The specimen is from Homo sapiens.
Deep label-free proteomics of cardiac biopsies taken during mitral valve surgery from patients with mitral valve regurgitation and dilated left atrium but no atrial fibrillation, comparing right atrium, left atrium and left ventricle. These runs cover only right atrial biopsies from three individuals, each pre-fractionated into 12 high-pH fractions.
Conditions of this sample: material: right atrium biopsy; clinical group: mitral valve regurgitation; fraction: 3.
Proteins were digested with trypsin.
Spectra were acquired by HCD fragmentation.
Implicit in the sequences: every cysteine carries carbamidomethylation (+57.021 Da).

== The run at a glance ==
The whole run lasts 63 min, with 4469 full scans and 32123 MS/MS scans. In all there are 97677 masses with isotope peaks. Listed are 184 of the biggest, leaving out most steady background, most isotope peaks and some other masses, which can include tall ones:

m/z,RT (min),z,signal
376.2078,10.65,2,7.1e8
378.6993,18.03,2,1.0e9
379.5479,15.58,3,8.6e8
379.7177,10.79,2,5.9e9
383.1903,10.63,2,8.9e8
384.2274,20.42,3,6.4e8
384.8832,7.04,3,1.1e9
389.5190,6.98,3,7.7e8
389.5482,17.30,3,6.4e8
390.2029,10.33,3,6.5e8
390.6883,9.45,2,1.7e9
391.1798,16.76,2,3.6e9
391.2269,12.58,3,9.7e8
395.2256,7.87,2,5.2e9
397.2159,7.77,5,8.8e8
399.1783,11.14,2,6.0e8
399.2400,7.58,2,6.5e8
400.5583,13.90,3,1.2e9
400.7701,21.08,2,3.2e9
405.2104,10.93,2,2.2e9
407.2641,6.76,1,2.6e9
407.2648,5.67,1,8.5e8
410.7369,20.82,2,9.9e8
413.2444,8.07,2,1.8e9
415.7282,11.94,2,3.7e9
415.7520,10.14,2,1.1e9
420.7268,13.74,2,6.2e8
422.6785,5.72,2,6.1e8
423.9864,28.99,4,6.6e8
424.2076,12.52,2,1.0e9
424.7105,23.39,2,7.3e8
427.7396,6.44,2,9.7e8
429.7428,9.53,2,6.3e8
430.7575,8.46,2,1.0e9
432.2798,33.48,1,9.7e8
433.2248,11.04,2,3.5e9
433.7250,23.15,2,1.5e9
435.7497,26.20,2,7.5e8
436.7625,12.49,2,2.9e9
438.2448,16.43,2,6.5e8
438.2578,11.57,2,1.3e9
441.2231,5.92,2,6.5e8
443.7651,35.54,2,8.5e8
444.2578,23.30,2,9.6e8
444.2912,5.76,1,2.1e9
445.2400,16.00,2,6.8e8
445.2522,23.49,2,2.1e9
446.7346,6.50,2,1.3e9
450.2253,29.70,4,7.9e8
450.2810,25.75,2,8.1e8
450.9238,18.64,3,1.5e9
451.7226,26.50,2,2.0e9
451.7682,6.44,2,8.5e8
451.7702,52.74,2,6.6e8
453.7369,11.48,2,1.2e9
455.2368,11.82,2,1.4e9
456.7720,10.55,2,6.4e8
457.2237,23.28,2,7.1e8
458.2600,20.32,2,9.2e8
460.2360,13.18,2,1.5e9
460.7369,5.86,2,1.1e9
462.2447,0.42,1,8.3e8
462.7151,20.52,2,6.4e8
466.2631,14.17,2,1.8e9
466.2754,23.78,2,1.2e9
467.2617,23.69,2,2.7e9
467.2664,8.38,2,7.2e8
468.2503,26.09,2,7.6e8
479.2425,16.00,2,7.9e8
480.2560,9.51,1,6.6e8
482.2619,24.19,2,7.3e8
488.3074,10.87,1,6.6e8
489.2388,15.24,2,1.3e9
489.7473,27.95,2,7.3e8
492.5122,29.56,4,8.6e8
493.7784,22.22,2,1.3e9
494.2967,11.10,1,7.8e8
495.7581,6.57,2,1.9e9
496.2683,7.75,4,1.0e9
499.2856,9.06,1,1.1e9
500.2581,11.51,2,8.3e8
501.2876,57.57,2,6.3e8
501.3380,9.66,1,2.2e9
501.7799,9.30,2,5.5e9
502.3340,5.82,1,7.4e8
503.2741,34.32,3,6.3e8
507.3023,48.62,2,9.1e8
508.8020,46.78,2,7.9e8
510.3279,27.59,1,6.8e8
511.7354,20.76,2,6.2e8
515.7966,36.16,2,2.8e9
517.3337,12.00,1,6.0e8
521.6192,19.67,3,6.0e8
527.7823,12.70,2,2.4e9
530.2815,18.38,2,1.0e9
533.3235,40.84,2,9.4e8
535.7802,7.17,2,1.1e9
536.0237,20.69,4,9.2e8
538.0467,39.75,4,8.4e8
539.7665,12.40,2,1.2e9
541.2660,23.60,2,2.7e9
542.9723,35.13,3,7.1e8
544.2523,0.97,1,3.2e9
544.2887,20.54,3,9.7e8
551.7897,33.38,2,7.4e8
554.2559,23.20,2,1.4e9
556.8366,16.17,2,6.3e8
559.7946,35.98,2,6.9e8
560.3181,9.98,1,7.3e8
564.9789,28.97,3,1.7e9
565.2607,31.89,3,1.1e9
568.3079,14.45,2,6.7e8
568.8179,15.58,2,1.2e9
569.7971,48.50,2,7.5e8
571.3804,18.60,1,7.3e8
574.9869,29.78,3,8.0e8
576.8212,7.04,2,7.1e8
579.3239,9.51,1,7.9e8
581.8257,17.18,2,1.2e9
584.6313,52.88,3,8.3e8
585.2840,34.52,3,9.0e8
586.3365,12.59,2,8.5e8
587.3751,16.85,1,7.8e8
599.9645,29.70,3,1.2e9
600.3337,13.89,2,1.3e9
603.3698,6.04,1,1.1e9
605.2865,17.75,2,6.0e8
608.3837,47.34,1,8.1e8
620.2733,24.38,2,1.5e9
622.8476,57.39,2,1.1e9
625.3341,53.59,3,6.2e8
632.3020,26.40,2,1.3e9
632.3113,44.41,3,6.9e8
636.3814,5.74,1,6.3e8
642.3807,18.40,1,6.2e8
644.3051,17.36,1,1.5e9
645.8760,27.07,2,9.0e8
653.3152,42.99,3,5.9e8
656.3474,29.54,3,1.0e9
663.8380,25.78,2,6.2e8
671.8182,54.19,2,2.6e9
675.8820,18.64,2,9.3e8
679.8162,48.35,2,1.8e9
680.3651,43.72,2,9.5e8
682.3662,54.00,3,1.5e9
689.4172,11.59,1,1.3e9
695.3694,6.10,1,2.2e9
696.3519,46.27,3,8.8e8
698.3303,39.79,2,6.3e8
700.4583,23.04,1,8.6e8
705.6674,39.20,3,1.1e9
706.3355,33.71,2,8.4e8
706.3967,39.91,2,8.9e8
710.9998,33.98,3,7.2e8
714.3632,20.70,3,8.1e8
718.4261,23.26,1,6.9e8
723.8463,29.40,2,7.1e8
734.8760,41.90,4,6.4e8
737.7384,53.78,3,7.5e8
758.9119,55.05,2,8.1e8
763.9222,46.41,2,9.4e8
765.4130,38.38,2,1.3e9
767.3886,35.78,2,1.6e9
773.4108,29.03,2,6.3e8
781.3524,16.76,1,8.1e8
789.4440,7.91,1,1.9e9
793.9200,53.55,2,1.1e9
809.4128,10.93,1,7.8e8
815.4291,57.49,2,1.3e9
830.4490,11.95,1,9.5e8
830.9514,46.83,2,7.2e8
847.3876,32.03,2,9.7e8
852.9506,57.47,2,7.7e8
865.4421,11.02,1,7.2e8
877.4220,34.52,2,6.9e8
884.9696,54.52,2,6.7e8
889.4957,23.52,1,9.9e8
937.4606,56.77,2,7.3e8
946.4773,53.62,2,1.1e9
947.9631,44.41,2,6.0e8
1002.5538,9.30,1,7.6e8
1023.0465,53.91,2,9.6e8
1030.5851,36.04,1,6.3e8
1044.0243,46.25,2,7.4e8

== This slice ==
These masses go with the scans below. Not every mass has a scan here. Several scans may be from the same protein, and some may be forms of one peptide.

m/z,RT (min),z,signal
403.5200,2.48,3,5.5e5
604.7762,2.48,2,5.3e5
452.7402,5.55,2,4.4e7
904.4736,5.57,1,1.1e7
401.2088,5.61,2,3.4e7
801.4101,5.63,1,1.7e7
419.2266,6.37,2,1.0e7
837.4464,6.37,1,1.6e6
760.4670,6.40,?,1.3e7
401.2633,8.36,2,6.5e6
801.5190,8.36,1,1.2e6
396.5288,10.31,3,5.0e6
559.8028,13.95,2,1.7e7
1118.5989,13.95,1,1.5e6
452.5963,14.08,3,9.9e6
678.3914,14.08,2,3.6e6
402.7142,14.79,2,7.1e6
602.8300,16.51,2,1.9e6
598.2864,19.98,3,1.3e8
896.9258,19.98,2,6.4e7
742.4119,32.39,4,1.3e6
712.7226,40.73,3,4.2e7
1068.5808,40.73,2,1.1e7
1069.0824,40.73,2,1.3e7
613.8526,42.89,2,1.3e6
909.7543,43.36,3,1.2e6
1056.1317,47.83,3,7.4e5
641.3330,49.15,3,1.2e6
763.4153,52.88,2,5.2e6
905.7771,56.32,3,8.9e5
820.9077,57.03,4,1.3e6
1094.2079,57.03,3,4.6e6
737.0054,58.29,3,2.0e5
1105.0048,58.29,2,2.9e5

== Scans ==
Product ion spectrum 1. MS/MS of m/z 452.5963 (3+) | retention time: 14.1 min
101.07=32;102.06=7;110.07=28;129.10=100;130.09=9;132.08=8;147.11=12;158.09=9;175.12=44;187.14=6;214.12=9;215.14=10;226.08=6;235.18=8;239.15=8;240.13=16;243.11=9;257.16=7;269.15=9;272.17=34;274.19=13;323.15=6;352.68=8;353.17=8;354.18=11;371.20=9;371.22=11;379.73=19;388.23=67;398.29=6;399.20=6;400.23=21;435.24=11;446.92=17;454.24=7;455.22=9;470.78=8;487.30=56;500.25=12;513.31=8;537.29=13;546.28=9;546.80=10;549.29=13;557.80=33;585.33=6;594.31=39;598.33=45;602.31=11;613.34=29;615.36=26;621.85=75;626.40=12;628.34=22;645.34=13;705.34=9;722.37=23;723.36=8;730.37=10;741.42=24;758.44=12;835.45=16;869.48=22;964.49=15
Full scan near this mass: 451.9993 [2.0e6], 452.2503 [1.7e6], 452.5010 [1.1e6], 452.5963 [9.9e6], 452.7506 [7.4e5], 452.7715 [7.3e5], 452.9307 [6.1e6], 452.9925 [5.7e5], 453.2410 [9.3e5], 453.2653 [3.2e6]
Fragment ions: 175.12: y1, 274.19: y2, 388.23: y3, 487.30: y4, 615.36: y5, 557.80: y9^2, 621.85: y10^2, 398.29: b3, 626.40: b5, 741.42: b6, 371.22: b6^2, 869.48: b7, 435.24: b7^2, 158.09: y1-NH3, 257.16: y2-NH3, 371.20: y3-NH3, 598.33: y5-NH3, 549.29: y9-NH3^2, 613.34: y10-NH3^2, 446.92: precursor-NH3^3, 214.12: internal VN, 500.25: internal RVED, 513.31: internal KRVE, 101.07: immonium Q, 102.06: immonium E
Likeliest peptide: LKRVEDQVNVR
Reliability: confident, 99%
Source protein: Spectrin beta chain, erythrocytic (SPTB, P11277)

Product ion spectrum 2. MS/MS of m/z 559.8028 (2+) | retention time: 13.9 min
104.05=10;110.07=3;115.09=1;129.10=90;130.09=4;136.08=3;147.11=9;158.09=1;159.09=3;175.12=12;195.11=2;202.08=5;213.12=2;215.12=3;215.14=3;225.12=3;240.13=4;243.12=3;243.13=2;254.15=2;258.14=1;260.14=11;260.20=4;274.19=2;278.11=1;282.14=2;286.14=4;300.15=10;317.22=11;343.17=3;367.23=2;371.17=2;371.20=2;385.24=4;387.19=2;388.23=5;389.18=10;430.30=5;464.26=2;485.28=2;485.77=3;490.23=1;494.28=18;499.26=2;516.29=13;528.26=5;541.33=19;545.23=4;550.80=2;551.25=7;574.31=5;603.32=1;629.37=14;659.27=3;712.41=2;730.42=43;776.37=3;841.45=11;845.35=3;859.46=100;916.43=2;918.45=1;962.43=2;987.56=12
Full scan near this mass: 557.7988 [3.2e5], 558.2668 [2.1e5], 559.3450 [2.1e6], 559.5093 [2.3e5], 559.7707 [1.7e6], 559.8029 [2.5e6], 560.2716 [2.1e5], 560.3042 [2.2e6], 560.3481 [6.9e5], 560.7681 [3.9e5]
Fragment ions: 175.12: y1, 274.19: y2, 388.23: y3, 516.29: y4, 629.37: y5, 730.42: y6, 859.46: y7, 987.56: y8, 494.28: y8^2, 260.14: b2, 389.18: b3, 490.23: b4, 603.32: b5, 158.09: y1-NH3, 371.20: y3-NH3, 499.26: y4-NH3, 712.41: y6-H2O, 841.45: y7-H2O, 485.28: y8-H2O^2, 485.77: y8-NH3^2, 243.12: b2-NH3, 371.17: b3-H2O, 550.80: precursor-H2O^2, 215.14: internal TL, 240.13: internal KE-H2O, 258.14: internal KE, 104.05: immonium M
Likeliest peptide: MKETLQNVR
Reliability: confident, 99%
Source protein: Spartin (SPART, Q8N0X7)
Apparently also in the isolation window: RADSDNWVR (2+), giving 343.17: b3, 545.23: b5, 574.31: y4, 659.27: b6, 776.37: y6, 845.35: b7, 962.43: y8

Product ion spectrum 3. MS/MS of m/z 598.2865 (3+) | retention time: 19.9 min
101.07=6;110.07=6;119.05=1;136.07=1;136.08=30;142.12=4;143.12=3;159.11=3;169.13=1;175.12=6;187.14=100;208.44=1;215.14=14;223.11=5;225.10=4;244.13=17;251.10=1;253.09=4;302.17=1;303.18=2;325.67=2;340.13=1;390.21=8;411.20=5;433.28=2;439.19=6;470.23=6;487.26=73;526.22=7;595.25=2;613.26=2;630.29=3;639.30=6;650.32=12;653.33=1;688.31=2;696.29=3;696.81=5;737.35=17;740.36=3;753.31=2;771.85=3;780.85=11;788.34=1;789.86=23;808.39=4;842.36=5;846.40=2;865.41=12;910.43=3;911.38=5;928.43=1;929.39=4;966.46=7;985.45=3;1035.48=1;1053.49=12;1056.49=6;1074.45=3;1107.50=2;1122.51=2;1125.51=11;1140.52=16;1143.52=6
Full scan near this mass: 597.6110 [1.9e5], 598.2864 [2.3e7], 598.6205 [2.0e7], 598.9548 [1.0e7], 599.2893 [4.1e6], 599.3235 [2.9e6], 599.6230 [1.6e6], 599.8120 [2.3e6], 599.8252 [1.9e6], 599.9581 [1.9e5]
Fragment ions: 175.12: y1, 303.18: y2, 390.21: y3, 487.26: y4, 244.13: y4^2, 650.32: y5, 325.67: y5^2, 737.35: y6, 808.39: y7, 865.41: y8, 966.46: y9, 1053.49: y10, 1140.52: y11, 639.30: y12^2, 696.81: y13^2, 789.86: y15^2, 846.40: y16^2, 215.14: b2, 302.17: b3, 653.33: b6, 740.36: b7, 928.43: b9, 985.45: b10, 1056.49: b11, 1143.52: b12, 470.23: y4-NH3, 1035.48: y10-H2O, 1122.51: y11-H2O, 630.29: y12-H2O^2, 780.85: y15-H2O^2, 910.43: b9-H2O, 1125.51: b12-H2O, 187.14: a2, 223.11: internal SY-CO, 225.10: internal HS, 251.10: internal SY, 253.09: internal DH, 340.13: internal DHS, 439.19: internal SVDH, 101.07: immonium Q, 110.07: immonium H, 136.08: immonium Y
Likeliest peptide: TISVDHSSTGASYPSQR
Reliability: confident, 99%
Source protein: Nascent polypeptide-associated complex subunit alpha, muscle-specific form (NACA, E9PAV3)

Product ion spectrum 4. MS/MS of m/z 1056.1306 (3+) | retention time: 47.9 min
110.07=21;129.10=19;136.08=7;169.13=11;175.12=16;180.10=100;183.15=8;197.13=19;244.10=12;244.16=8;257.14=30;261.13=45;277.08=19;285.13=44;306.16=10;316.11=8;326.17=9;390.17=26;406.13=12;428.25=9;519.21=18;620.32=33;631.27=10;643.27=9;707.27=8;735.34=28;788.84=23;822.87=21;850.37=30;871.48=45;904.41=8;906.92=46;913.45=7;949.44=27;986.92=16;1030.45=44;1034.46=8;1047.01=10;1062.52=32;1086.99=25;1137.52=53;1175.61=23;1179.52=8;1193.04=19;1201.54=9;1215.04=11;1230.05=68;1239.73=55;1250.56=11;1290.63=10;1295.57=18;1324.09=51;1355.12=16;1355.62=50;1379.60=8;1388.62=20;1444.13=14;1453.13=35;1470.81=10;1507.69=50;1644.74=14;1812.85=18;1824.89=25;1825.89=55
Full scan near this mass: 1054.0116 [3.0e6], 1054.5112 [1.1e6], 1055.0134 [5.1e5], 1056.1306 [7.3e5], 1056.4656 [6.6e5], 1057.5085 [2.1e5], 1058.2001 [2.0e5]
Fragment ions: 175.12: y1, 306.16: y2, 620.32: y5, 735.34: y6, 850.37: y7, 949.44: y8, 1062.52: y9, 1175.61: y10, 1290.63: y11, 1507.69: y13, 1644.74: y14, 822.87: y14^2, 1812.85: y16, 906.92: y16^2, 986.92: y17^2, 1030.45: y18^2, 1086.99: y19^2, 1137.52: y20^2, 1201.54: y21^2, 1230.05: y22^2, 1295.57: y23^2, 1324.09: y24^2, 1388.62: y25^2, 1453.13: y26^2, 261.13: b2, 390.17: b3, 519.21: b4, 707.27: b6, 1193.04: y21-NH3^2, 1379.60: y25-H2O^2, 1444.13: y26-H2O^2, 197.13: b2-CH4SO, 326.17: b3-CH4SO, 643.27: b6-CH4SO, 1034.46: precursor-CH4SO^3, 277.08: internal M(ox)E, 316.11: internal EEG, 406.13: internal M(ox)EE, 110.07: immonium H
Likeliest peptide: IM(ox)EEGMGQTISCPAHGCDILVDDNTVMR isolated at M+1
Reliability: confident, 99%
Source protein: E3 ubiquitin-protein ligase ARIH1 (ARIH1, Q9Y4X5)

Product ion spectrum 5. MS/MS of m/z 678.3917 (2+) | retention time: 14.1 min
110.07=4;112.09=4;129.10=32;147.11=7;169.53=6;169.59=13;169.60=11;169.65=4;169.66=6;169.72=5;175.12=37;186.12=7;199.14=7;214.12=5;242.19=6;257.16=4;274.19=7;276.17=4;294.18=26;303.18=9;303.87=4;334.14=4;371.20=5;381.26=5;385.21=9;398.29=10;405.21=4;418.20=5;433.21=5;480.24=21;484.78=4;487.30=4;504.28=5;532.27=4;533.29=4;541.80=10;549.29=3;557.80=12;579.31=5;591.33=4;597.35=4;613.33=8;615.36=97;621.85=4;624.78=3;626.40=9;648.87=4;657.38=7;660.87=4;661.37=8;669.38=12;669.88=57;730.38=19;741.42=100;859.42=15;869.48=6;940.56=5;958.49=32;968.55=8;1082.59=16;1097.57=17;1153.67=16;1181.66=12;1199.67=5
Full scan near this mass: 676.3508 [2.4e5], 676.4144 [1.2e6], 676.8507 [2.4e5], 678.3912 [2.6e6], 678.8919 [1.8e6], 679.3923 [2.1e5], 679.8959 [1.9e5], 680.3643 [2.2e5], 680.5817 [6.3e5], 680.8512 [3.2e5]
Same neutral mass as scan 1, in a different charge state and at about the same time. Recurring here: that scan's b6, b7, y1, y2, y4, y5, y9^2 and y10^2.
Fragment ions: 175.12: y1, 274.19: y2, 487.30: y4, 615.36: y5, 730.38: y6, 859.42: y7, 958.49: y8, 557.80: y9^2, 621.85: y10^2, 242.19: b2, 398.29: b3, 626.40: b5, 741.42: b6, 869.48: b7, 968.55: b8, 484.78: b8^2, 1082.59: b9, 541.80: b9^2, 1181.66: b10, 591.33: b10^2, 257.16: y2-NH3, 371.20: y3-NH3, 1097.57: y9-NH3, 549.29: y9-NH3^2, 613.33: y10-NH3^2, 381.26: b3-NH3, 533.29: b9-NH3^2, 940.56: a8, 1153.67: a10, 669.38: precursor-H2O^2, 669.88: precursor-NH3^2, 186.12: internal VN-CO, 214.12: internal VN, 112.09: immonium R-NH3
Likeliest peptide: LKRVEDQVNVR
Reliability: confident, 99%
Source protein: Spectrin beta chain, erythrocytic (SPTB, P11277)

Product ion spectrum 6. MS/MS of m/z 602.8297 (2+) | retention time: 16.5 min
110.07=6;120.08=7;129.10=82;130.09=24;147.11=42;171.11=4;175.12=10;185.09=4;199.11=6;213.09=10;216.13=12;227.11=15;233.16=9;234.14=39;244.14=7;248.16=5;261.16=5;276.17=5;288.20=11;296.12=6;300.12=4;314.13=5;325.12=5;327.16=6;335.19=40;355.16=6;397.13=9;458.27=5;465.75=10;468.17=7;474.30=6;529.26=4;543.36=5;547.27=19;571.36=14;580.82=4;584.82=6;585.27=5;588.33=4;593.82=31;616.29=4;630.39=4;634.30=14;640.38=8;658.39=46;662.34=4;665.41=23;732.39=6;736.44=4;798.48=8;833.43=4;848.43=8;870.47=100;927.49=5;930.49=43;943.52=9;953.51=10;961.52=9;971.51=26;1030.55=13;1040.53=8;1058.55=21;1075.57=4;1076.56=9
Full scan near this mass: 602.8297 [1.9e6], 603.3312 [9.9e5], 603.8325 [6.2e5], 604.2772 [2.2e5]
Fragment ions: 147.11: y1, 234.14: y2, 961.52: y9, 1076.56: y10, 971.51: b9, 1058.55: b10, 129.10: y1-H2O, 130.09: y1-NH3, 943.52: y9-H2O, 953.51: b9-H2O, 1040.53: b10-H2O, 216.13: a2, 1030.55: a10, 593.82: precursor-H2O^2
Likeliest peptide: KDLQAKESASK
Reliability: leaning, 75%
Lower-ranked matches: something unlisted, doubtful, 25%
Source protein: Sperm flagellar protein 2 (SPEF2, Q9C093), if the peptide is right

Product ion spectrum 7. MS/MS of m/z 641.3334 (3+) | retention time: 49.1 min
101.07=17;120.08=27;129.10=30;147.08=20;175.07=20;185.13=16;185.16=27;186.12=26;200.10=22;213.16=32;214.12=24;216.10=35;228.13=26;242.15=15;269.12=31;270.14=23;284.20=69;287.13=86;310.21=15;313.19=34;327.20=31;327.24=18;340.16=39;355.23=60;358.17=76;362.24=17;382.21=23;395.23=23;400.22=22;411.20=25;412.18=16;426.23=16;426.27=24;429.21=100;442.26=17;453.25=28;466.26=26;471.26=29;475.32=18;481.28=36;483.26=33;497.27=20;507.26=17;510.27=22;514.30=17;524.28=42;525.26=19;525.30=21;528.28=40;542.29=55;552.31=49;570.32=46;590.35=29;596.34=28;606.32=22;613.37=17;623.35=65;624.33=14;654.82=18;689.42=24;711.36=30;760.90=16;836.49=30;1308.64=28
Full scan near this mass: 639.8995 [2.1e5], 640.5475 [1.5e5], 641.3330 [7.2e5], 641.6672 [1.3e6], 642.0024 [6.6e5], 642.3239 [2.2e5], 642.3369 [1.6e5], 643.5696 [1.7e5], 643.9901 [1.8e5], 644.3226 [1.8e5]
Fragment ions: 362.24: y3, 475.32: y4, 590.35: y5, 689.42: y6, 836.49: y7, 1308.64: y11, 654.82: y11^2, 711.36: y12^2, 760.90: y13^2, 175.07: b2, 129.10: y1-H2O, 270.14: b3-H2O, 483.26: b5-H2O, 596.34: b6-H2O, 147.08: a2, 101.07: immonium Q, 120.08: immonium F
Likeliest peptide: SSLNVLDDNQFVDISKK
Reliability: confident, 99%
Source protein: Catenin alpha-3 (CTNNA3, Q9UI47)

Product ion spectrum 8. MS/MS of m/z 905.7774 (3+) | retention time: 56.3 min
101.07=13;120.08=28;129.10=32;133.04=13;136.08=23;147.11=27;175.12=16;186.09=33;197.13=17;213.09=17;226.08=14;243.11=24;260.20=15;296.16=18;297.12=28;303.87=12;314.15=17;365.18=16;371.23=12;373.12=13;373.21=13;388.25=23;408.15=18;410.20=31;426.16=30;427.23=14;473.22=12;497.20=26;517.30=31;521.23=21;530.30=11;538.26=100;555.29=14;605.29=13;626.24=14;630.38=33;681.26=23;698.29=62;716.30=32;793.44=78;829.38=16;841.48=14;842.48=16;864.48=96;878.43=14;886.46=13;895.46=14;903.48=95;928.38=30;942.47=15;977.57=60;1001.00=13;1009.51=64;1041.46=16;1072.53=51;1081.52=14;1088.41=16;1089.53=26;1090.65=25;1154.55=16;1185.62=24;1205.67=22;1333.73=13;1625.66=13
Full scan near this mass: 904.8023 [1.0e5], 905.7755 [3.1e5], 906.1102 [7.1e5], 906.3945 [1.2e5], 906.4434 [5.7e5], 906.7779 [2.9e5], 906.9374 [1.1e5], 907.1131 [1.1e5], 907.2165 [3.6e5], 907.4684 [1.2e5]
Fragment ions: 147.11: y1, 260.20: y2, 388.25: y3, 517.30: y4, 630.38: y5, 793.44: y6, 864.48: y7, 977.57: y8, 1090.65: y9, 1205.67: y10, 1333.73: y11, 903.48: y15^2, 1009.51: y17^2, 1089.53: y18^2, 296.16: b3, 410.20: b4, 538.26: b5, 698.29: b6, 1625.66: b14, 129.10: y1-H2O, 371.23: y3-NH3, 1001.00: y17-NH3^2, 521.23: b5-NH3, 681.26: b6-NH3, 197.13: a2, 186.09: internal AN, 213.09: internal PD, 243.11: internal NQ, 314.15: internal ANQ, 373.12: internal CPD, 427.23: internal IANQ, 473.22: internal PSCK, 716.30: internal PSCKQD, 101.07: immonium Q, 133.04: immonium C(cam), 136.08: immonium Y
Likeliest peptide: (pyro)-QIANQCPDPSCKQDLLAYLEQIK
Reliability: confident, 99%
Source protein: Catenin alpha-3 (CTNNA3, Q9UI47)

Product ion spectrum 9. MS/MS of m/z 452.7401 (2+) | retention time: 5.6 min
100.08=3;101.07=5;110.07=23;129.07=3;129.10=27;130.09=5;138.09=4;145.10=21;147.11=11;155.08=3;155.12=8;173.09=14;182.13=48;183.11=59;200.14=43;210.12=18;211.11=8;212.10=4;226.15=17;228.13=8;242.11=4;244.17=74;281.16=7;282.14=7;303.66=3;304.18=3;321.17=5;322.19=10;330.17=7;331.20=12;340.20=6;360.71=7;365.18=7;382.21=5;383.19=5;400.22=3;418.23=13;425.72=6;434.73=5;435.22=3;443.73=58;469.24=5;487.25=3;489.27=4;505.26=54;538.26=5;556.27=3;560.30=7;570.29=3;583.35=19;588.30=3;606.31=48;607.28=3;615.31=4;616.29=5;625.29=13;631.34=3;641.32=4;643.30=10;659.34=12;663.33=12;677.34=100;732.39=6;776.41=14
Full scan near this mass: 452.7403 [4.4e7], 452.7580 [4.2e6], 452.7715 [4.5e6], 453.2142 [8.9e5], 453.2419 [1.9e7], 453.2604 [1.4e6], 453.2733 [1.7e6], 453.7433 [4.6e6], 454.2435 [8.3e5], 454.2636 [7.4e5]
Fragment ions: 147.11: y1, 244.17: y2, 331.20: y3, 418.23: y4, 505.26: y5, 606.31: y6, 303.66: y6^2, 677.34: y7, 776.41: y8, 228.13: b2, 400.22: b4, 487.25: b5, 129.10: y1-H2O, 130.09: y1-NH3, 226.15: y2-H2O, 588.30: y6-H2O, 659.34: y7-H2O, 330.17: y7-H2O^2, 210.12: b2-H2O, 211.11: b2-NH3, 281.16: b3-H2O, 282.14: b3-NH3, 382.21: b4-H2O, 383.19: b4-NH3, 469.24: b5-H2O, 556.27: b6-H2O, 643.30: b7-H2O, 101.07: a1, 200.14: a2, 443.73: precursor-H2O^2, 145.10: internal AT-CO, 155.08: internal AT-H2O, 173.09: internal AT
Likeliest peptide: QVATSSSPK
Reliability: confident, 99%
Source protein: Nascent polypeptide-associated complex subunit alpha, muscle-specific form (NACA, E9PAV3)

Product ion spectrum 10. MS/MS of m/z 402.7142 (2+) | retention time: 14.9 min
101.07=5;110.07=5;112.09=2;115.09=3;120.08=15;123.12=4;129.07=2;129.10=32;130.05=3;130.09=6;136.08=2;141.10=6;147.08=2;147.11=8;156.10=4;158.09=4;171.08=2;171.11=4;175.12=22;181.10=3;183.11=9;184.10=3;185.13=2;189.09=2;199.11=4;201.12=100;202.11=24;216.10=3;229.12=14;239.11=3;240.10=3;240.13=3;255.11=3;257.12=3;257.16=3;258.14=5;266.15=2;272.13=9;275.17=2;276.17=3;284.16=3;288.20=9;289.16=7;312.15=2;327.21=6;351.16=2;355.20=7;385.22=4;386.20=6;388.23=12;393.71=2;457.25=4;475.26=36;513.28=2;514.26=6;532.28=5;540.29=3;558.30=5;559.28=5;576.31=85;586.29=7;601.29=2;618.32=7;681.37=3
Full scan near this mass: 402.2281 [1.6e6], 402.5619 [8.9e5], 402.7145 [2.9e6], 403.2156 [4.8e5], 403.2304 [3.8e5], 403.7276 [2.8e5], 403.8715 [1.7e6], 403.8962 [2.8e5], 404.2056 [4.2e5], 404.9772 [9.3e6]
Fragment ions: 175.12: y1, 289.16: y2, 388.23: y3, 475.26: y4, 576.31: y5, 229.12: b2, 158.09: y1-NH3, 272.13: y2-NH3, 457.25: y4-H2O, 558.30: y5-H2O, 559.28: y5-NH3, 312.15: b3-H2O, 201.12: a2, 393.71: precursor-H2O^2, 171.08: internal TS-H2O, 189.09: internal TS, 112.09: immonium R-NH3
Likeliest peptide: DLTSVNR
Reliability: confident, 98%
Source protein: Spectrin beta chain, erythrocytic (SPTB, P11277)

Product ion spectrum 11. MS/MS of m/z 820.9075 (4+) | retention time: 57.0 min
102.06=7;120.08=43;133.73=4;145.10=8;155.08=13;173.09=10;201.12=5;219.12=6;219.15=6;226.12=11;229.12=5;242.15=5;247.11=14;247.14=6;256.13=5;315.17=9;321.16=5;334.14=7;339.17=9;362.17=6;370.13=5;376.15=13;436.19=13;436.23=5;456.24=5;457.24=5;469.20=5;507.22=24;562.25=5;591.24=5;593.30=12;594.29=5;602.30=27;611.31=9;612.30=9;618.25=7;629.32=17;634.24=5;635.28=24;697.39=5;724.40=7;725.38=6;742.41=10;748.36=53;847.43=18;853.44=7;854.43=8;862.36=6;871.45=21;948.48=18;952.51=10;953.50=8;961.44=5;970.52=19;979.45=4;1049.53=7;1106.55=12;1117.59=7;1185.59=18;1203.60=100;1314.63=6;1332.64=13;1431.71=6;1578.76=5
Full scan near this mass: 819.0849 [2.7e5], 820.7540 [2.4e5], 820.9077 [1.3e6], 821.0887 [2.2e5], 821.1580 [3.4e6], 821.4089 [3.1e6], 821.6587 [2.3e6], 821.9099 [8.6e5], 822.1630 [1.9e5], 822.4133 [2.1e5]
Fragment ions: 436.19: y3, 507.22: y4, 635.28: y5, 748.36: y6, 847.43: y7, 948.48: y8, 1049.53: y9, 1106.55: y10, 1203.60: y11, 602.30: y11^2, 1332.64: y12, 1431.71: y13, 1578.76: y14, 173.09: b2, 315.17: b4, 629.32: b7, 742.41: b8, 871.45: b9, 970.52: b10, 1117.59: b11, 618.25: y5-NH3, 1185.59: y11-H2O, 593.30: y11-H2O^2, 1314.63: y12-H2O, 155.08: b2-H2O, 226.12: b3-H2O, 611.31: b7-H2O, 612.30: b7-NH3, 724.40: b8-H2O, 725.38: b8-NH3, 853.44: b9-H2O, 854.43: b9-NH3, 952.51: b10-H2O, 953.50: b10-NH3, 145.10: a2, 201.12: internal TV, 219.12: internal VM(ox)-CO, 219.15: internal VF-CO, 229.12: internal EV, 242.15: internal LQ, 247.11: internal VM(ox), 247.14: internal VF, 256.13: internal PGT, 334.14: internal SVM(ox), 362.17: internal FVD, 376.15: internal M(ox)VE, 456.24: internal PGTTV, 102.06: immonium E, 120.08: immonium F
Likeliest peptide: ATAASNLIEVFVDGQSVM(ox)VEPGTTVLQACEK
Reliability: confident, 99%
Source protein: NADH-ubiquinone oxidoreductase 75 kDa subunit, mitochondrial (NDUFS1, P28331)

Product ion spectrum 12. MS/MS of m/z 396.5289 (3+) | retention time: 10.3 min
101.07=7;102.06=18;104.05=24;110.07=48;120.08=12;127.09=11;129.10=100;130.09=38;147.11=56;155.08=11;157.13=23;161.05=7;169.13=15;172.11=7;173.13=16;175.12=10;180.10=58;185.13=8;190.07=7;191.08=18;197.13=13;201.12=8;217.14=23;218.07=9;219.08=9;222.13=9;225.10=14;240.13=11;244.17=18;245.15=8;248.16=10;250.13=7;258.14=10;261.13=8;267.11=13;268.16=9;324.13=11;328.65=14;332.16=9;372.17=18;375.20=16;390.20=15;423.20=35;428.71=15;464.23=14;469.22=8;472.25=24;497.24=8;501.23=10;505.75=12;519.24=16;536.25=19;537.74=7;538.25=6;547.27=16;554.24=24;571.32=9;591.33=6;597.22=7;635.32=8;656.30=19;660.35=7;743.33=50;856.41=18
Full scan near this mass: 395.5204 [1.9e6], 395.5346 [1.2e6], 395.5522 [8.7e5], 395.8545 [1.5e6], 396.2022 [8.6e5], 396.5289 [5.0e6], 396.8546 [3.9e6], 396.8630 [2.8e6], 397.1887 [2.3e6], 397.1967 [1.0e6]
Fragment ions: 147.11: y1, 390.20: y3, 519.24: y4, 656.30: y5, 328.65: y5^2, 743.33: y6, 372.17: y6^2, 856.41: y7, 428.71: y7^2, 464.23: y8^2, 537.74: y9^2, 261.13: b2, 332.16: b3, 129.10: y1-H2O, 130.09: y1-NH3, 258.14: y2-H2O, 501.23: y4-H2O, 505.75: y9-CH4SO^2, 197.13: b2-CH4SO, 268.16: b3-CH4SO, 375.20: precursor-CH4SO^3, 102.06: immonium E, 104.05: immonium M, 110.07: immonium H
Likeliest peptide: LM(ox)ALSHENEK
Reliability: confident, 99%
Source protein: Optineurin (OPTN, Q96CV9)

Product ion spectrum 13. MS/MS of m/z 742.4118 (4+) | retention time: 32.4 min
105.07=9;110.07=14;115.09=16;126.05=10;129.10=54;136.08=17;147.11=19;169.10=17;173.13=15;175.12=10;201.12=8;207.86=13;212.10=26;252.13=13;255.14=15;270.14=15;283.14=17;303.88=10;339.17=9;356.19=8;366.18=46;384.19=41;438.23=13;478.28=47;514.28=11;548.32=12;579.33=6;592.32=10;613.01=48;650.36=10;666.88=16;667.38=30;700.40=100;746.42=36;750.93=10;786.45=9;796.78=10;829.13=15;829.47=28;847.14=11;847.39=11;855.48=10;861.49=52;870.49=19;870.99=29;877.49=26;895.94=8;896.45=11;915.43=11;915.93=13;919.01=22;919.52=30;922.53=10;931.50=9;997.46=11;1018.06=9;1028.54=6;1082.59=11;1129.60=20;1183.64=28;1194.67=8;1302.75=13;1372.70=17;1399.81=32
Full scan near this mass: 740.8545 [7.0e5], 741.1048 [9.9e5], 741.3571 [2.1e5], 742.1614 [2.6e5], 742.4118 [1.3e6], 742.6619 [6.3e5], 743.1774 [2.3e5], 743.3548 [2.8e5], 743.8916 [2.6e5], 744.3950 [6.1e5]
Fragment ions: 147.11: y1, 478.28: y4, 579.33: y5, 650.36: y6, 877.49: y9, 1302.75: y13, 1399.81: y14, 700.40: y14^2, 750.93: y15^2, 786.45: y16^2, 548.32: y17^3, 870.49: y18^2, 919.01: y19^2, 613.01: y19^3, 1018.06: y21^2, 1194.67: y25^2, 796.78: y25^3, 829.13: y26^3, 861.49: y27^3, 212.10: b3, 283.14: b4, 384.19: b5, 931.50: b11, 1129.60: b13, 129.10: y1-H2O, 746.42: y7-NH3, 366.18: b5-H2O, 255.14: a4, 356.19: a5, 169.10: internal PA, 173.13: internal SL-CO, 201.12: internal SL, 252.13: internal PAT-H2O, 270.14: internal PAT, 438.23: internal PPAAT, 110.07: immonium H, 829.47: y26^3+i, 870.99: y18^2+i, 919.52: y19^2+i
Likeliest peptide: GGPATPPPKGAPTPPAATPPSLKGGLATPPHK isolated at M+1
Reliability: confident, 99%
Source protein: Nascent polypeptide-associated complex subunit alpha, muscle-specific form (NACA, E9PAV3)

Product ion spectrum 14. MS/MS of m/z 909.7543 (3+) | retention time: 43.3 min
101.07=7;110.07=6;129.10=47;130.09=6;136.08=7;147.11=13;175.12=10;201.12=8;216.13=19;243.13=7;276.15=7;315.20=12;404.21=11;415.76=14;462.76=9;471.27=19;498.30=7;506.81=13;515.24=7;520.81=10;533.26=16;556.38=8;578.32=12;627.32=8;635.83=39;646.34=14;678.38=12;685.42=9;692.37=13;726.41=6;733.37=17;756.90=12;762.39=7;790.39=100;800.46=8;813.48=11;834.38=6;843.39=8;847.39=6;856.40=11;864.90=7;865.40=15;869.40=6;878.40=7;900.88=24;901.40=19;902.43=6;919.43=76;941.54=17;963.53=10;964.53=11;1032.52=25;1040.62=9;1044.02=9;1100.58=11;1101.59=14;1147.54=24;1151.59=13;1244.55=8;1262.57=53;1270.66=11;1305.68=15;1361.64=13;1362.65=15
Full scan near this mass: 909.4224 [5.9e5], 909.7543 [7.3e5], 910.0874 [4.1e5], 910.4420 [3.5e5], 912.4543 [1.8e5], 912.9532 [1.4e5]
Fragment ions: none made
Likeliest peptide: none found

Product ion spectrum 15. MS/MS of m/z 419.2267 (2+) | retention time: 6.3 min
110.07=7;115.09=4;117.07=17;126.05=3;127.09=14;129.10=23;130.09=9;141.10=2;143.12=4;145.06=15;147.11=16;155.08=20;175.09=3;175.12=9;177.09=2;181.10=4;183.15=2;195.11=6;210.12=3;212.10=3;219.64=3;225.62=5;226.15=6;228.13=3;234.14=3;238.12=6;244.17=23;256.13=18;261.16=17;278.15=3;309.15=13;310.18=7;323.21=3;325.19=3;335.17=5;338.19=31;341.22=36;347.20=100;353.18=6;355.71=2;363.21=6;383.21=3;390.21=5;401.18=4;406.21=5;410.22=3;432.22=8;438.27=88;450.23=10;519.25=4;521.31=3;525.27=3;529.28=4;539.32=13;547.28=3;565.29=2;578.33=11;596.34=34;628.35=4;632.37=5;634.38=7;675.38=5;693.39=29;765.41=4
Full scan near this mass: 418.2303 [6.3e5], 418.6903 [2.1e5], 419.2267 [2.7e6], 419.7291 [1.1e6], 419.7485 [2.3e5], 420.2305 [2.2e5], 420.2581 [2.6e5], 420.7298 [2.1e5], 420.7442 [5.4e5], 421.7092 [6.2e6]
Fragment ions: 147.11: y1, 244.17: y2, 341.22: y3, 438.27: y4, 219.64: y4^2, 539.32: y5, 596.34: y6, 693.39: y7, 347.20: y7^2, 145.06: b2, 129.10: y1-H2O, 130.09: y1-NH3, 226.15: y2-H2O, 323.21: y3-H2O, 521.31: y5-H2O, 261.16: y5-H2O^2, 578.33: y6-H2O, 675.38: y7-H2O, 338.19: y7-H2O^2, 117.07: a2, 410.22: precursor-H2O^2, 127.09: internal PG-CO, 155.08: internal PG, 195.11: internal PP, 238.12: internal PGT-H2O, 256.13: internal PGT, 353.18: internal PGTP, 450.23: internal PGTPP, 547.28: internal PGTPPP
Likeliest peptide: GSPGTPPPK
Reliability: confident, 99%
Source protein: Nascent polypeptide-associated complex subunit alpha, muscle-specific form (NACA, E9PAV3)

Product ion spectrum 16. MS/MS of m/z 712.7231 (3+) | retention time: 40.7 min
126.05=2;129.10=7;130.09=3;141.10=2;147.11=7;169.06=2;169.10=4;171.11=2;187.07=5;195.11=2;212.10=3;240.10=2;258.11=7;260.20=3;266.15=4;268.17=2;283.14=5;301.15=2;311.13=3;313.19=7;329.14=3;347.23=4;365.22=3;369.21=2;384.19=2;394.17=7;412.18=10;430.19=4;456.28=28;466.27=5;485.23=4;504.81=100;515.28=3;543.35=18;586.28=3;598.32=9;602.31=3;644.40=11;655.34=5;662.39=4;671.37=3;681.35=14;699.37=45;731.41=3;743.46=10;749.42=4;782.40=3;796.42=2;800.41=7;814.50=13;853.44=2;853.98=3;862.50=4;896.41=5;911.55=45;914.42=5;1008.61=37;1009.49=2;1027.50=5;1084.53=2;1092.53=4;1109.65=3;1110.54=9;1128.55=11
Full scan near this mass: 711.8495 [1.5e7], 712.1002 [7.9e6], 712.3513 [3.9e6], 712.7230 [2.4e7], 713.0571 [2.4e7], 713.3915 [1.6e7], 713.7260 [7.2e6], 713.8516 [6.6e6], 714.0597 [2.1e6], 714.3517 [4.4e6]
Fragment ions: 147.11: y1, 260.20: y2, 347.23: y3, 543.35: y5, 644.40: y6, 743.46: y7, 814.50: y8, 911.55: y9, 456.28: y9^2, 1008.61: y10, 504.81: y10^2, 1109.65: y11, 853.98: y17^2, 187.07: b2, 258.11: b3, 329.14: b4, 430.19: b5, 914.42: b10, 1027.50: b11, 1128.55: b12, 129.10: y1-H2O, 130.09: y1-NH3, 169.06: b2-H2O, 240.10: b3-H2O, 311.13: b4-H2O, 412.18: b5-H2O, 896.41: b10-H2O, 1009.49: b11-H2O, 1110.54: b12-H2O, 301.15: a4, 141.10: internal PA-CO, 169.10: internal PA, 171.11: internal AV, 195.11: internal PP, 266.15: internal PPA, 268.17: internal PAV, 313.19: internal PSK, 365.22: internal PPAV, 369.21: internal PAVT, 466.27: internal PPAVT, 485.23: internal PSKGD, 598.32: internal PSKGDL
Likeliest peptide: EGAATPSKGDLTPPAVTPVSLK
Reliability: confident, 99%
Source protein: Nascent polypeptide-associated complex subunit alpha, muscle-specific form (NACA, E9PAV3)

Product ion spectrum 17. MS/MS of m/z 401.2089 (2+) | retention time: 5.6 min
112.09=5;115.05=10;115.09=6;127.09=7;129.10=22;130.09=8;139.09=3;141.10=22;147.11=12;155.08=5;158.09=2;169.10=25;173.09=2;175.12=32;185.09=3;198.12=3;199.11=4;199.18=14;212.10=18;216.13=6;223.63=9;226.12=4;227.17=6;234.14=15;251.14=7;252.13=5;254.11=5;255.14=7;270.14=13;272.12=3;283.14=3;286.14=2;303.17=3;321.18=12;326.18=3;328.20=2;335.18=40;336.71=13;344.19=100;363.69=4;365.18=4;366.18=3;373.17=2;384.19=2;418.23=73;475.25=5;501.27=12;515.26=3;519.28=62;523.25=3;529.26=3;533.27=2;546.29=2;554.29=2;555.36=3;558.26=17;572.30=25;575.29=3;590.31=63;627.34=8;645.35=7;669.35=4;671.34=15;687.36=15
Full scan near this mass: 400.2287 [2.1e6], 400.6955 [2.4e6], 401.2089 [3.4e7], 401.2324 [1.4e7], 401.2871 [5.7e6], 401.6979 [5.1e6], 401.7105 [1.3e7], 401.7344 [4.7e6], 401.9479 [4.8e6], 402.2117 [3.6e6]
Fragment ions: 147.11: y1, 234.14: y2, 321.18: y3, 418.23: y4, 519.28: y5, 590.31: y6, 687.36: y7, 344.19: y7^2, 115.05: b2, 212.10: b3, 283.14: b4, 384.19: b5, 129.10: y1-H2O, 130.09: y1-NH3, 216.13: y2-H2O, 303.17: y3-H2O, 501.27: y5-H2O, 251.14: y5-H2O^2, 572.30: y6-H2O, 669.35: y7-H2O, 335.18: y7-H2O^2, 363.69: y8-H2O^2, 366.18: b5-H2O, 255.14: a4, 127.09: internal GP-CO, 141.10: internal PA-CO, 155.08: internal GP, 169.10: internal PA, 173.09: internal AT, 185.09: internal PS, 199.11: internal TP, 226.12: internal GPA, 252.13: internal PAT-H2O, 254.11: internal PSS-H2O, 270.14: internal PAT, 272.12: internal PSS, 286.14: internal TPS, 373.17: internal TPSS
Likeliest peptide: GGPATPSSK
Reliability: confident, 99%
Source protein: Nascent polypeptide-associated complex subunit alpha, muscle-specific form (NACA, E9PAV3)

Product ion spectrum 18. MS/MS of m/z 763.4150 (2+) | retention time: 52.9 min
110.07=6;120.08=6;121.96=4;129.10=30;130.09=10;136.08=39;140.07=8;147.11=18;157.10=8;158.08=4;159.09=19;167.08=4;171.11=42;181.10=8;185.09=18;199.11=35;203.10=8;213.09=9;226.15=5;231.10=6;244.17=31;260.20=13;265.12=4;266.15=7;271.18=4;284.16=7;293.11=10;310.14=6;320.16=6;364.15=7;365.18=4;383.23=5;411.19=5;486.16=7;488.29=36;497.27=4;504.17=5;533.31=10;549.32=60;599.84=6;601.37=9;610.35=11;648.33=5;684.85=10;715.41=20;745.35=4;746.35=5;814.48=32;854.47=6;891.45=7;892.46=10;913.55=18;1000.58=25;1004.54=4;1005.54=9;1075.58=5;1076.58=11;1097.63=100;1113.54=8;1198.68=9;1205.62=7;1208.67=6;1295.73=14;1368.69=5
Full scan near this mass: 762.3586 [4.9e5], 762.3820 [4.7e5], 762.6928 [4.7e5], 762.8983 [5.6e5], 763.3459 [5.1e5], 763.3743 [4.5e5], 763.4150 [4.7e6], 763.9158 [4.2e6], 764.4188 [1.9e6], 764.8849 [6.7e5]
Fragment ions: 147.11: y1, 244.17: y2, 488.29: y4, 601.37: y5, 715.41: y6, 814.48: y7, 913.55: y8, 1000.58: y9, 1097.63: y10, 549.32: y10^2, 1198.68: y11, 599.84: y11^2, 1295.73: y12, 231.10: b2, 129.10: y1-H2O, 130.09: y1-NH3, 226.15: y2-H2O, 213.09: b2-H2O, 310.14: b3-H2O, 411.19: b4-H2O, 203.10: a2, 157.10: internal PS-CO, 167.08: internal PS-H2O, 171.11: internal TP-CO, 181.10: internal TP-H2O, 185.09: internal PS, 199.11: internal TP, 266.15: internal PSV-H2O, 284.16: internal PSV, 383.23: internal PSVV, 497.27: internal PSVVN, 610.35: internal PSVVNL, 120.08: immonium F
Likeliest peptide: ETPTPSVVNLPFPK
Reliability: confident, 99%
Source protein: Nascent polypeptide-associated complex subunit alpha, muscle-specific form (NACA, E9PAV3)

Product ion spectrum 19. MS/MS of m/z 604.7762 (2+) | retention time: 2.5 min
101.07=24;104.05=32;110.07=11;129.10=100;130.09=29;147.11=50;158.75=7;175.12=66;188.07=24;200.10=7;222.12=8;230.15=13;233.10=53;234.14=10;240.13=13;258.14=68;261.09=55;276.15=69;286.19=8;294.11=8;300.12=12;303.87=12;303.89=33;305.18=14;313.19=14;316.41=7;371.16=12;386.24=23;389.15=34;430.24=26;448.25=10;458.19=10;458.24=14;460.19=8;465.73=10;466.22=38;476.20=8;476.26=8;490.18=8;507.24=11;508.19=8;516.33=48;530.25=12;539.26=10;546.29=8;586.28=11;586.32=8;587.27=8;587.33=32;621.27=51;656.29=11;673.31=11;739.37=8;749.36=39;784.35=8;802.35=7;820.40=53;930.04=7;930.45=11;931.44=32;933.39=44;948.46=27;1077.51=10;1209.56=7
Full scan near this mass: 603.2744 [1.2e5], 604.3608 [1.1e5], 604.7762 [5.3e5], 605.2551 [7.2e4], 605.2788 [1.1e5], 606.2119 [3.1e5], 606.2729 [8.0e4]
Fragment ions: 147.11: y1, 276.15: y2, 621.27: y5, 749.36: y6, 820.40: y7, 948.46: y8, 1077.51: y9, 539.26: y9^2, 261.09: b2, 389.15: b3, 460.19: b4, 933.39: b8, 129.10: y1-H2O, 130.09: y1-NH3, 258.14: y2-H2O, 930.45: y8-H2O, 931.44: y8-NH3, 465.73: y8-H2O^2, 466.22: y8-NH3^2, 530.25: y9-H2O^2, 233.10: a2, 200.10: internal QA, 230.15: internal KT, 101.07: immonium Q, 104.05: immonium M
Likeliest peptide: MEQAKTEDEK
Reliability: confident, 99%
Source protein: Optineurin (OPTN, Q96CV9)

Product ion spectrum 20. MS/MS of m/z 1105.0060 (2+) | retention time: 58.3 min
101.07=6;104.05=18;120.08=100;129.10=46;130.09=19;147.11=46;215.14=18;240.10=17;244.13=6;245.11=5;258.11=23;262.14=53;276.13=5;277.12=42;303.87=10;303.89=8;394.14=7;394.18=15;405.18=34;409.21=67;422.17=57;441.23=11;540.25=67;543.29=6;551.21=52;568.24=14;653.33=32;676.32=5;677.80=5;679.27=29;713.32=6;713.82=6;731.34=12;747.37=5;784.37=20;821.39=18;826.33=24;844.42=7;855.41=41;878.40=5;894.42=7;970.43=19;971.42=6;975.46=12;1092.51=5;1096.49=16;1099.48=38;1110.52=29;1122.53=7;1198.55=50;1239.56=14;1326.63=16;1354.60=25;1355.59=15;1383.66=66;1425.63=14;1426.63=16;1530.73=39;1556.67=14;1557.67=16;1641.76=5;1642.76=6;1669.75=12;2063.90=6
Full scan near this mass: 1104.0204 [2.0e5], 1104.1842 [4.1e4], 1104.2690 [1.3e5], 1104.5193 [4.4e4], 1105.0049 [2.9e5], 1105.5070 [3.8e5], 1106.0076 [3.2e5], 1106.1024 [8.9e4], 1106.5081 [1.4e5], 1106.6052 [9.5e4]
Fragment ions: 147.11: y1, 262.14: y2, 409.21: y3, 540.25: y4, 653.33: y5, 784.37: y6, 855.41: y7, 970.43: y8, 1099.48: y9, 1198.55: y10, 1326.63: y11, 1383.66: y12, 1530.73: y13, 894.42: y15^2, 422.17: b3, 551.21: b4, 679.27: b5, 826.33: b6, 1110.52: b9, 1239.56: b10, 1354.60: b11, 677.80: b11^2, 1425.63: b12, 713.32: b12^2, 1556.67: b13, 1669.75: b14, 129.10: y1-H2O, 130.09: y1-NH3, 244.13: y2-H2O, 245.11: y2-NH3, 1641.76: y14-NH3, 821.39: y14-NH3^2, 1092.51: b9-H2O, 394.18: a3, 1096.49: precursor-NH3^2, 240.10: internal EQ-H2O, 258.11: internal EQ, 276.13: internal QF, 277.12: internal FE, 394.14: internal MFD, 405.18: internal FEQ, 568.24: internal YFEQ, 101.07: immonium Q, 104.05: immonium M, 120.08: immonium F, 713.82: b12^2+i, 1426.63: b12+i, 1557.67: b13+i, 1642.76: y14-NH3+i
Likeliest peptide: (pyro)-QYFEQFGKVEDAMLMFDK
Reliability: confident, 99%
Source protein: RNA-binding protein Musashi homolog 2 (MSI2, Q96DH6)

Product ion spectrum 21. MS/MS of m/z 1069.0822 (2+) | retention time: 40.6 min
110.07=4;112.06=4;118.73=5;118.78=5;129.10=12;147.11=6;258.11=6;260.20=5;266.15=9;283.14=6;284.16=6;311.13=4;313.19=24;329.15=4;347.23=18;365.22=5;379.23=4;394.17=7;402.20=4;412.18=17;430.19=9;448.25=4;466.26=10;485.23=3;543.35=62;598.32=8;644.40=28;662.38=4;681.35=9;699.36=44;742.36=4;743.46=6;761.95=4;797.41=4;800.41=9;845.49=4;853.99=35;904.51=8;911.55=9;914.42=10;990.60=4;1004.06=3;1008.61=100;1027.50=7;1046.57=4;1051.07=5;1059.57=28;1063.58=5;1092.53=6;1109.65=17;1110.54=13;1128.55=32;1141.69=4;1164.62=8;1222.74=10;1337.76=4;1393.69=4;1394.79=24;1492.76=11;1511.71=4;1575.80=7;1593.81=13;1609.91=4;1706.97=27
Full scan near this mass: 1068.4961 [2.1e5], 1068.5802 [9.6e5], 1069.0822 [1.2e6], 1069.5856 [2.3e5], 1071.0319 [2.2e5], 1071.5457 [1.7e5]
Fragment ions: 147.11: y1, 260.20: y2, 347.23: y3, 543.35: y5, 644.40: y6, 743.46: y7, 911.55: y9, 1008.61: y10, 1109.65: y11, 1222.74: y12, 1337.76: y13, 1394.79: y14, 761.95: y15^2, 1609.91: y16, 1706.97: y17, 853.99: y17^2, 904.51: y18^2, 1004.06: y21^2, 258.11: b3, 329.15: b4, 430.19: b5, 914.42: b10, 1027.50: b11, 1128.55: b12, 1393.69: b15, 1492.76: b16, 1593.81: b17, 797.41: b17^2, 129.10: y1-H2O, 990.60: y10-H2O, 311.13: b4-H2O, 412.18: b5-H2O, 1110.54: b12-H2O, 1575.80: b17-H2O, 402.20: a5, 1059.57: precursor-H2O^2, 266.15: internal PPA, 284.16: internal PVS, 313.19: internal PSK, 365.22: internal PPAV, 466.26: internal PPAVT, 485.23: internal PSKGD, 598.32: internal PSKGDL
Likeliest peptide: EGAATPSKGDLTPPAVTPVSLK isolated at M+1
Reliability: confident, 99%
Source protein: Nascent polypeptide-associated complex subunit alpha, muscle-specific form (NACA, E9PAV3)

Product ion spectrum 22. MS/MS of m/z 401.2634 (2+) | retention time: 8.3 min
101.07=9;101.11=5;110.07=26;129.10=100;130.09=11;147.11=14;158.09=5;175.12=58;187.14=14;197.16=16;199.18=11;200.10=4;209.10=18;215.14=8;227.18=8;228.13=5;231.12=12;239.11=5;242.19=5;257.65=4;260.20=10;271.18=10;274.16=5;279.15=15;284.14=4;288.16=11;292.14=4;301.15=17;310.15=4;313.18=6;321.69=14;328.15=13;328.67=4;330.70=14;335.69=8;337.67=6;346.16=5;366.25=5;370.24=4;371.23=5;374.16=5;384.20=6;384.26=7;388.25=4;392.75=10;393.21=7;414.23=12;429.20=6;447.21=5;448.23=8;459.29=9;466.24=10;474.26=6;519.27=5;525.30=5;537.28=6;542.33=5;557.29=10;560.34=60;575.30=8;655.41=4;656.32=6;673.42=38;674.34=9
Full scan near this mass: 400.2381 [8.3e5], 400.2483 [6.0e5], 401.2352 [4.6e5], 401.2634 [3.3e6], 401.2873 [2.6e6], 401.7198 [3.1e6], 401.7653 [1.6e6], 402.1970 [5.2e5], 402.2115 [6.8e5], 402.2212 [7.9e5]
Fragment ions: 147.11: y1, 260.20: y2, 388.25: y3, 459.29: y4, 560.34: y5, 673.42: y6, 242.19: b2, 542.33: b5, 655.41: b6, 129.10: y1-H2O, 130.09: y1-NH3, 370.24: y3-H2O, 371.23: y3-NH3, 525.30: b5-NH3, 101.11: a1, 392.75: precursor-NH3^2, 301.15: internal TAQ, 414.23: internal ITAQ, 101.07: immonium Q
Likeliest peptide: KITAQIK
Reliability: fairly confident, 90%
Lower-ranked matches: KLTAQLK, doubtful, 10%
I/L variants: identical fragment masses.
Source protein: Prolyl endopeptidase-like (PREPL, Q4J6C6) (or a close relative)

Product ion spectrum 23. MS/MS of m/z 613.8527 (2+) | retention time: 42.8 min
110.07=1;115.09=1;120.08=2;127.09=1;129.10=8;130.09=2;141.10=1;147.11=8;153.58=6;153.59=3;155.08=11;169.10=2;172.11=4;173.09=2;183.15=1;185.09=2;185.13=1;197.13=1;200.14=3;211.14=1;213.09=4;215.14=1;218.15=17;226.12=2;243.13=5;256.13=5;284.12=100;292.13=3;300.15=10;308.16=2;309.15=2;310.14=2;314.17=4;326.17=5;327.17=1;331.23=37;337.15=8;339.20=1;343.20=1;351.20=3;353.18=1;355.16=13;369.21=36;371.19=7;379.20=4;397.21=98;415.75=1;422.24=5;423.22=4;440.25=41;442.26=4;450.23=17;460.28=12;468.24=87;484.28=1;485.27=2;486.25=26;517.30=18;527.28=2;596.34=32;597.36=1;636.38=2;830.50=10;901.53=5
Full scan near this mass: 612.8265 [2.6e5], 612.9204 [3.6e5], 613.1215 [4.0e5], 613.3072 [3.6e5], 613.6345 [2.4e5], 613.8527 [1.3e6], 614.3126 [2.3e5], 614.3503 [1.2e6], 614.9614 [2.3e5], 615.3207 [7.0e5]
Fragment ions: 147.11: y1, 830.50: y8, 415.75: y8^2, 901.53: y9, 213.09: b2, 326.17: b3, 397.21: b4, 129.10: y1-H2O, 130.09: y1-NH3, 442.26: y9-H2O^2, 308.16: b3-H2O, 379.20: b4-H2O, 185.09: a2, 369.21: a4, 371.19: internal PTAT, 484.28: internal PTATL
Likeliest peptide: DPIAPTATLLSK
Reliability: fairly confident, 90%
Source protein: Nascent polypeptide-associated complex subunit alpha, muscle-specific form (NACA, E9PAV3)

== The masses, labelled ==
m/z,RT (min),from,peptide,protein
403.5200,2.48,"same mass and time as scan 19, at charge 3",MEQAKTEDEK,OPTN
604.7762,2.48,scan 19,MEQAKTEDEK,OPTN
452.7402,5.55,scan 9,QVATSSSPK,NACA
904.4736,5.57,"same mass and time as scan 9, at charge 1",QVATSSSPK,NACA
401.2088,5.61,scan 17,GGPATPSSK,NACA
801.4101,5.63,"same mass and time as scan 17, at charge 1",GGPATPSSK,NACA
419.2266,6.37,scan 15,GSPGTPPPK,NACA
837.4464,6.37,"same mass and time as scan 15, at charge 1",GSPGTPPPK,NACA
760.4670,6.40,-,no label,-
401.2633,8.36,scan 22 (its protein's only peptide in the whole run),KITAQIK,PREPL (or a close relative) (rests on one peptide)
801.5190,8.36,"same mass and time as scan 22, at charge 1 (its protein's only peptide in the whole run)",KITAQIK,PREPL (or a close relative) (rests on one peptide)
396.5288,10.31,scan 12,LM(ox)ALSHENEK,OPTN
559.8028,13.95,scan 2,MKETLQNVR,SPART
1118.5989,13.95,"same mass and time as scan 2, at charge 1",MKETLQNVR,SPART
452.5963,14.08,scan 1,LKRVEDQVNVR,SPTB
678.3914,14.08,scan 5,LKRVEDQVNVR,SPTB
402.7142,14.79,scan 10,DLTSVNR,SPTB
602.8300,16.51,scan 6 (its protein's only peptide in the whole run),KDLQAKESASK (uncertain),"SPEF2, if the peptide is right (rests on one peptide)"
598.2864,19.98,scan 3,TISVDHSSTGASYPSQR,NACA
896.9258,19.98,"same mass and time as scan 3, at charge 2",TISVDHSSTGASYPSQR,NACA
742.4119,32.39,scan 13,GGPATPPPKGAPTPPAATPPSLKGGLATPPHK isolated at M+1,NACA
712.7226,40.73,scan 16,EGAATPSKGDLTPPAVTPVSLK,NACA
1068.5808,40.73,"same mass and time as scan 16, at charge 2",EGAATPSKGDLTPPAVTPVSLK,NACA
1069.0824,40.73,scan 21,EGAATPSKGDLTPPAVTPVSLK isolated at M+1,NACA
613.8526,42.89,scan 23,DPIAPTATLLSK,NACA
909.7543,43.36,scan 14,no label,-
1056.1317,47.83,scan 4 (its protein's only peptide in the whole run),IM(ox)EEGMGQTISCPAHGCDILVDDNTVMR isolated at M+1,ARIH1 (rests on one peptide)
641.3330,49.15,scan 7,SSLNVLDDNQFVDISKK,CTNNA3
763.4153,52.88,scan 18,ETPTPSVVNLPFPK,NACA
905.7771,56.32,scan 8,(pyro)-QIANQCPDPSCKQDLLAYLEQIK,CTNNA3
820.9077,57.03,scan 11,ATAASNLIEVFVDGQSVM(ox)VEPGTTVLQACEK,NDUFS1
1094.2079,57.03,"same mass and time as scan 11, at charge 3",ATAASNLIEVFVDGQSVM(ox)VEPGTTVLQACEK,NDUFS1
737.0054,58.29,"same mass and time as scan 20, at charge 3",(pyro)-QYFEQFGKVEDAMLMFDK,MSI2
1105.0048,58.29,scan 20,(pyro)-QYFEQFGKVEDAMLMFDK,MSI2

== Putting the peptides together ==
- Scans 1, 5 and 10: 2 peptides of Spectrin beta chain, erythrocytic (SPTB, P11277). These scans cover residues 1410-1416 and 1421-1431 of its 2137 residues.
- Scans 3, 9, 13, 15, 16, 17, 18, 21 and 23: 8 peptides of Nascent polypeptide-associated complex subunit alpha, muscle-specific form (NACA, E9PAV3). These scans cover residues 338-354, 884-897, 1253-1284, 1322-1330, 1423-1444, 1454-1462, 1483-1491 and 1525-1536 of its 2078 residues.
- Scans 7 and 8: 2 peptides of Catenin alpha-3 (CTNNA3, Q9UI47). These scans cover residues 596-612 and 751-773 of its 895 residues.
- Scans 12 and 19: 2 peptides of Optineurin (OPTN, Q96CV9). These scans cover residues 97-106 and 374-383 of its 577 residues.